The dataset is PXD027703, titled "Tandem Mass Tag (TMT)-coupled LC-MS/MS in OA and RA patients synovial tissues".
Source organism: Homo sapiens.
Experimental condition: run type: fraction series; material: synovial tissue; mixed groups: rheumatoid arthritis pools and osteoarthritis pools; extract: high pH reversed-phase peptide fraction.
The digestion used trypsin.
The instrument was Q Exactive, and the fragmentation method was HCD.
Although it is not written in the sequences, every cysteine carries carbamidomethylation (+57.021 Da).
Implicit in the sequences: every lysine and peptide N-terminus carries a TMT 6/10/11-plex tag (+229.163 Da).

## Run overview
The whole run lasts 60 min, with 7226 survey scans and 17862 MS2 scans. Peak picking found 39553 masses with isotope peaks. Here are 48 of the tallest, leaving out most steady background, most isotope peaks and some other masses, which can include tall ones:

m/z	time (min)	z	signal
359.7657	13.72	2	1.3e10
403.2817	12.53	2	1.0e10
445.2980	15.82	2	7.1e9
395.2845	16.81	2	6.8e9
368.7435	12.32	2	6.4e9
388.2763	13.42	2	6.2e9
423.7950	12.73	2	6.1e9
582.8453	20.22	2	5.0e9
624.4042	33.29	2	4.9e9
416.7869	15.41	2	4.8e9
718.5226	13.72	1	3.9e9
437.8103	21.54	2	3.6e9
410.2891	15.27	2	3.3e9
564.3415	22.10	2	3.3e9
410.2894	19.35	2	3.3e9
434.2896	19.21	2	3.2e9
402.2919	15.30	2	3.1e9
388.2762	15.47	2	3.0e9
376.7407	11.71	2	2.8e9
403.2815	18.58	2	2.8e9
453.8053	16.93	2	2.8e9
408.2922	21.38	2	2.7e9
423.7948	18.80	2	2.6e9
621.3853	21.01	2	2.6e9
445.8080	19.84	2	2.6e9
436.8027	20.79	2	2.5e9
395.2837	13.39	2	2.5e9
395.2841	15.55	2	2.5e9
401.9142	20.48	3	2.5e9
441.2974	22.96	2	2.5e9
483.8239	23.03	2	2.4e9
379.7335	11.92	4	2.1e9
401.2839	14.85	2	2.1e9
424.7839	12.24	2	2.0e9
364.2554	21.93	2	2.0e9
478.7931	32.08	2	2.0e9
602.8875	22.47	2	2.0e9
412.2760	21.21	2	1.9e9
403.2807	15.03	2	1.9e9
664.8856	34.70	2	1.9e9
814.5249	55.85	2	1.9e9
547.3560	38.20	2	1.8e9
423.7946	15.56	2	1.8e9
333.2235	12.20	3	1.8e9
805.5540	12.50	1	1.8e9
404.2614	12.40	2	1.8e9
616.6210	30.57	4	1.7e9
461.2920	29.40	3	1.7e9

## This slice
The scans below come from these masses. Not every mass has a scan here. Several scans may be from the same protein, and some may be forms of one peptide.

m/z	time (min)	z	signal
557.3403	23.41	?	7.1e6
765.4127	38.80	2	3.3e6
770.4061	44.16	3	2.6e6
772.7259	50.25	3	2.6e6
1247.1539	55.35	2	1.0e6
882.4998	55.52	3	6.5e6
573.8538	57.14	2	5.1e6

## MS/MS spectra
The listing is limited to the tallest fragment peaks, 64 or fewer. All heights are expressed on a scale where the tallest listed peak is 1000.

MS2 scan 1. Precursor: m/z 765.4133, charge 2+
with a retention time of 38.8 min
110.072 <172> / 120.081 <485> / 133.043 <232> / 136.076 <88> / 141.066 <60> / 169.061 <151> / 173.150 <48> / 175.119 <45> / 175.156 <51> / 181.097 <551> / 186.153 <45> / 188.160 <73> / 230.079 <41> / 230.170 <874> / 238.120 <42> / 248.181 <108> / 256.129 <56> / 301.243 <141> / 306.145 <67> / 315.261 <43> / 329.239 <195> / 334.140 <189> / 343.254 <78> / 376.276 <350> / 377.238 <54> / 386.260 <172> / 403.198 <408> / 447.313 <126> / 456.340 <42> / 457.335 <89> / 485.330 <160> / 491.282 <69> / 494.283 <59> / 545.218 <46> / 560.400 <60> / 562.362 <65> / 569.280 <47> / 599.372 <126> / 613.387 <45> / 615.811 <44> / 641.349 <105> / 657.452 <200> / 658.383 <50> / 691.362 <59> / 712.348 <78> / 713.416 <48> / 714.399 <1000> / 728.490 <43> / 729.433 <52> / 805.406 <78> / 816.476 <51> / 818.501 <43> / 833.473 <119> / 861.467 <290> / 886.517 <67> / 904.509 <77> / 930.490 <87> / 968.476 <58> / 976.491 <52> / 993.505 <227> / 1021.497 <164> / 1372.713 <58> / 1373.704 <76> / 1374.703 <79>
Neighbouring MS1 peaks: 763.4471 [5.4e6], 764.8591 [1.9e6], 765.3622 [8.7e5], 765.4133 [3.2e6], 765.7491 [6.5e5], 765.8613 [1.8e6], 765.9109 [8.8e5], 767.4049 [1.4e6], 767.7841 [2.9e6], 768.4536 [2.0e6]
Sequences that fit:
- FNAENYWK (very likely)
Source protein: Aldehyde oxidase (AOX1, Q06278)
Assigned peaks: 120.081: imm(F) | 136.076: imm(Y) | 230.170: tag ion | 376.276: y1+ | 377.238: b1+ | 491.282: b2+ | 691.362: b4+ | 805.406: b5+ | 968.476: b6+

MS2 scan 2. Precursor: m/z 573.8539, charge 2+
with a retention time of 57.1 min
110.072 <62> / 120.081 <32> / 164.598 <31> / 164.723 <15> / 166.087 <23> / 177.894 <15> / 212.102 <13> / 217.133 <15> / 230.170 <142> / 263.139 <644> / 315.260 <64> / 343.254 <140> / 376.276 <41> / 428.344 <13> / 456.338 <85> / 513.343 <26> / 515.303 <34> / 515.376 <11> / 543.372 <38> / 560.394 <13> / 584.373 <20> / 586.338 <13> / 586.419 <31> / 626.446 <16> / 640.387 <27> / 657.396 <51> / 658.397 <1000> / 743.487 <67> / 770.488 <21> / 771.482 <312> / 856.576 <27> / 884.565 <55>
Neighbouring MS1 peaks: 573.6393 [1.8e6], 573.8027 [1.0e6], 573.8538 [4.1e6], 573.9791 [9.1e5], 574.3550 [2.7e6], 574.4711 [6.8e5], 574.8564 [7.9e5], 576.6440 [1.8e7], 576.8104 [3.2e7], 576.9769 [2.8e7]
Sequences that fit:
- ILSDLLPF (near certain)
Source protein: Rho guanine nucleotide exchange factor 1 (ARHGEF1, Q92888)
Assigned peaks: 120.081: imm(F) | 166.087: y1+ | 230.170: tag ion | 263.139: y2+ | 315.260: a1+ | 343.254: b1+ | 428.344: a2+ | 456.338: b2+ | 515.376: a3+ | 543.372: b3+ | 640.387: b4-H2O+ | 658.397: b4+ | 743.487: a5+ | 771.482: b5+ | 856.576: a6+ | 884.565: b6+

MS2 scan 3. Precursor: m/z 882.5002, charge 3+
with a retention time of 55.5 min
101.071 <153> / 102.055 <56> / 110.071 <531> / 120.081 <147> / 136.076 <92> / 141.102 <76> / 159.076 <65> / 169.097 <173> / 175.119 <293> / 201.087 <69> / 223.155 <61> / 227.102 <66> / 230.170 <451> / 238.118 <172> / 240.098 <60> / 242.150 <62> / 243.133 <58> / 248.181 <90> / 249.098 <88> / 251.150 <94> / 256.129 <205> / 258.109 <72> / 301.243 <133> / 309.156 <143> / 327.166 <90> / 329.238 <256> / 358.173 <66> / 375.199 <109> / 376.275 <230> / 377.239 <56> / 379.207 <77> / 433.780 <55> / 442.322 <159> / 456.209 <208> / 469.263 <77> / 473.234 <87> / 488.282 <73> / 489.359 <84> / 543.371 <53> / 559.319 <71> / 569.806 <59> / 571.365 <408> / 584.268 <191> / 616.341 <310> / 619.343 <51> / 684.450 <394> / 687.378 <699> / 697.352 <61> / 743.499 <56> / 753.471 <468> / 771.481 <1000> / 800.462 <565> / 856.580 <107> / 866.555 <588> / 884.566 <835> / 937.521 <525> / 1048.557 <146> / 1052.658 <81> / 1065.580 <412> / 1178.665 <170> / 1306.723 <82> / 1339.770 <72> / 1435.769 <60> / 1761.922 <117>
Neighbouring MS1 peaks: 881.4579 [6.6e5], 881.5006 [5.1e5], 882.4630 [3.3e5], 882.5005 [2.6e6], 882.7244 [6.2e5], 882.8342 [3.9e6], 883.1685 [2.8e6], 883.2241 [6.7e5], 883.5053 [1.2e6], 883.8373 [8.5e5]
Sequences that fit:
- VLELSIPASAEQIQHLAGAIAER (near certain)
Source protein: Laminin subunit beta-2 (LAMB2, P55268)
Assigned peaks: 101.071: imm(Q) | 102.055: imm(E) | 110.071: imm(H) | 141.102: int PA-CO | 159.076: int AS | 169.097: int PA | 175.119: y1+ | 201.087: int AE | 223.155: int HL-CO | 230.170: tag ion | 238.118: int PAS-H2O | 240.098: int EQ-H2O | 242.150: int QI | 243.133: int LE | 251.150: int HL | 256.129: int PAS | 258.109: int EQ | 301.243: a1+ | 327.166: int PASA | 329.238: b1+ | 358.173: y3-NH3+ | 375.199: y3+ | 379.207: int IQH | 442.322: b2+ | 456.209: int PASAE | 469.263: y9++ | 488.282: y4+ | 543.371: a3+ | 559.319: y5+ | 571.365: b3+ | 584.268: int PASAEQ | 616.341: y6+ | 684.450: b4+ | 687.378: y7+ | 753.471: b5-H2O+ | 771.481: b5+ | 800.462: y8+ | 866.555: b6-H2O+ | 884.566: b6+ | 937.521: y9+ | 1048.557: y10-NH3+ | 1052.658: b8+ | 1065.580: y10+ | 1178.665: y11+ | 1306.723: y12+ | 1339.770: b11+ | 1435.769: y13+ | 1761.922: y17+

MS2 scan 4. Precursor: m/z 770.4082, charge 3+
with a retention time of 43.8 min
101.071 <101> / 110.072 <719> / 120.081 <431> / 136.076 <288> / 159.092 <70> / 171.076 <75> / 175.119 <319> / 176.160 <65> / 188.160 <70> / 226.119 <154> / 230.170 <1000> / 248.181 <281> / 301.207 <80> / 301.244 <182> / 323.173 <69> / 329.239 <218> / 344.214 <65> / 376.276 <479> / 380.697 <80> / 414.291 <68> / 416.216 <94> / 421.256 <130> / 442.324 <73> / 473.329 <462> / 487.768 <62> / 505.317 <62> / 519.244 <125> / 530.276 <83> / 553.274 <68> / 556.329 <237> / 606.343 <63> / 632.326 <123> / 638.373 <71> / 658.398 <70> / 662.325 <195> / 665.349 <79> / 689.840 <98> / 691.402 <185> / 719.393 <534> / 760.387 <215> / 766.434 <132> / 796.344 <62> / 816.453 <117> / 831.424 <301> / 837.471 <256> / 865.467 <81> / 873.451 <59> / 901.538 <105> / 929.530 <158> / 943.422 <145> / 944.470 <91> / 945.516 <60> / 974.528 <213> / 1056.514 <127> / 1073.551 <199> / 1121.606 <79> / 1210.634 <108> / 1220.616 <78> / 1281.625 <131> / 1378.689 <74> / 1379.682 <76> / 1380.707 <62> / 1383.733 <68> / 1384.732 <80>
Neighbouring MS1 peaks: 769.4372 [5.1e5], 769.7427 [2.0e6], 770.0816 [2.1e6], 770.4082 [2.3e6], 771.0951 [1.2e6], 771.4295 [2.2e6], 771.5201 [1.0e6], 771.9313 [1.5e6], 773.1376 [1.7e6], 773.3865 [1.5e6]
Sequences that fit:
- ECLQALDFLHSNQVIHR (very likely)
Source protein: Serine/threonine-protein kinase PAK 3 (PAK3, O75914)
Assigned peaks: 101.071: imm(Q) | 110.072: imm(H) | 120.081: imm(F) | 175.119: y1+ | 230.170: tag ion | 519.244: b2+ | 632.326: b3+ | 760.387: b4+ | 766.434: y6+ | 831.424: b5+

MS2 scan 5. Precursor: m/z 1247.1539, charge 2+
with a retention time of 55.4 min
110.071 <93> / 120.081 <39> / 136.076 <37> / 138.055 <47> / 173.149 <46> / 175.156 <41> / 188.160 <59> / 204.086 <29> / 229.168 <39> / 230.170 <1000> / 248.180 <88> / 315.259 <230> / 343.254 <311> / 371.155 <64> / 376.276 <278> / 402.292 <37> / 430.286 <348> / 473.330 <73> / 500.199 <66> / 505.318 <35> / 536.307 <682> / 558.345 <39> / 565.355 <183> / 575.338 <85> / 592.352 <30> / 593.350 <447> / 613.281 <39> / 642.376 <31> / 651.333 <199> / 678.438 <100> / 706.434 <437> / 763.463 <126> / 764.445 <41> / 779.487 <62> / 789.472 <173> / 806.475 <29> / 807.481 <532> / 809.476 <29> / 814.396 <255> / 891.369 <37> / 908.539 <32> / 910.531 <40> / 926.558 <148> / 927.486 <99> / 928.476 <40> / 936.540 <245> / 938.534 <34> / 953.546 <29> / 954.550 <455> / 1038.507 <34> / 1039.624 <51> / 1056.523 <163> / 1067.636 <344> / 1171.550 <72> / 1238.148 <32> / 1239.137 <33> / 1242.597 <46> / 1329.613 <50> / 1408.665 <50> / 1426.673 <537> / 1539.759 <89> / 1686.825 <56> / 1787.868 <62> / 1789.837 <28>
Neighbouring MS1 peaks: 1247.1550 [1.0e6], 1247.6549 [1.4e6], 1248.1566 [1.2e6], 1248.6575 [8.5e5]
Sequences that fit:
- ISYLTFLPSADEIYDCK (near certain)
Source protein: HLA class II histocompatibility antigen, DQ alpha 2 chain (HLA-DQA2, P01906)
Assigned peaks: 120.081: imm(F) | 136.076: imm(Y) | 230.170: tag ion | 315.259: a1+ | 343.254: b1+ | 371.155: int PSAD | 376.276: y1+ | 402.292: a2+ | 430.286: b2+ | 500.199: int PSADE | 536.307: y2+ | 565.355: a3+ | 575.338: b3-H2O+ | 593.350: b3+ | 613.281: y8-NH3++ | 651.333: y3+ | 678.438: a4+ | 706.434: b4+ | 779.487: a5+ | 789.472: b5-H2O+ | 807.481: b5+ | 814.396: y4+ | 926.558: a6+ | 927.486: y5+ | 936.540: b6-H2O+ | 954.550: b6+ | 1038.507: y6-H2O+ | 1056.523: y6+ | 1067.636: b7+ | 1171.550: y7+ | 1238.148: parent-H2O++ | 1242.597: y8+ | 1329.613: y9+ | 1408.665: y10-H2O+ | 1426.673: y10+ | 1539.759: y11+ | 1686.825: y12+ | 1787.868: y13+

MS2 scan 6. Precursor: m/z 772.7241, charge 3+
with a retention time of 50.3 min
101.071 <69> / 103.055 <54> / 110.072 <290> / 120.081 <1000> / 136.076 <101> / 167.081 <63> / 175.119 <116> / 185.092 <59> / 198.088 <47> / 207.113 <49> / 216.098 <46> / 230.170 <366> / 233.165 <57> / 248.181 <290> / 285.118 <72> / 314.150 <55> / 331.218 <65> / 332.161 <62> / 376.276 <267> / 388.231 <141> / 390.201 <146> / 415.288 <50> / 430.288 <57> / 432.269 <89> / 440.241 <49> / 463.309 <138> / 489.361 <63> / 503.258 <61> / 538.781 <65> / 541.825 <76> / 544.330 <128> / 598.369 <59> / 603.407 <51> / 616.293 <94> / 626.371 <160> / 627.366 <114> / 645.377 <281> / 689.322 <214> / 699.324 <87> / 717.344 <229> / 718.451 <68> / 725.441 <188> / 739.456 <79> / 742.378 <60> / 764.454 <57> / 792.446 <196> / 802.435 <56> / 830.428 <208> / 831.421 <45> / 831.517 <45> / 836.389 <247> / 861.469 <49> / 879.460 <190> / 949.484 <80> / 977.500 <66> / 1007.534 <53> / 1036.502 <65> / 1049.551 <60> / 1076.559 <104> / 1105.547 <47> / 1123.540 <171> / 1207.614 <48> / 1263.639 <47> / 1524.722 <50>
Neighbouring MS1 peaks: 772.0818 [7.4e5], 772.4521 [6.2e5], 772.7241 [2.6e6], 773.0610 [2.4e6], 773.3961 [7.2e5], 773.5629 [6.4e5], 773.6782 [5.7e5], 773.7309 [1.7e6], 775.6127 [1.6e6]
Sequences that fit:
- TVNTFSQSVSSLFGEDNVR (near certain)
Source protein: BRI3-binding protein (BRI3BP, Q8WY22)
Assigned peaks: 101.071: imm(Q) | 120.081: imm(F) | 175.119: y1+ | 198.088: int NT-H2O | 216.098: int NT | 230.170: tag ion | 331.218: b1+ | 388.231: y3+ | 430.288: b2+ | 503.258: y4+ | 544.330: b3+ | 627.366: b4-H2O+ | 645.377: b4+ | 689.322: y6+ | 764.454: a5+ | 792.446: b5+ | 836.389: y7+ | 861.469: b6-H2O+ | 949.484: y8+ | 1007.534: b7+ | 1036.502: y9+ | 1076.559: b8-H2O+ | 1123.540: y10+ | 1263.639: b10-NH3+ | 1524.722: y14+

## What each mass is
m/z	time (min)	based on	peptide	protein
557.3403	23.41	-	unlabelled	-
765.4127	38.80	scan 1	FNAENYWK	AOX1
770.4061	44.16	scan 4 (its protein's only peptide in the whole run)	ECLQALDFLHSNQVIHR	PAK3 (rests on one peptide)
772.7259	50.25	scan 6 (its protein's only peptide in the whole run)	TVNTFSQSVSSLFGEDNVR	BRI3BP (rests on one peptide)
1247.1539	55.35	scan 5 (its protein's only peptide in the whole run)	ISYLTFLPSADEIYDCK	HLA-DQA2 (rests on one peptide)
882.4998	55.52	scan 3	VLELSIPASAEQIQHLAGAIAER	LAMB2
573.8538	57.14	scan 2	ILSDLLPF	ARHGEF1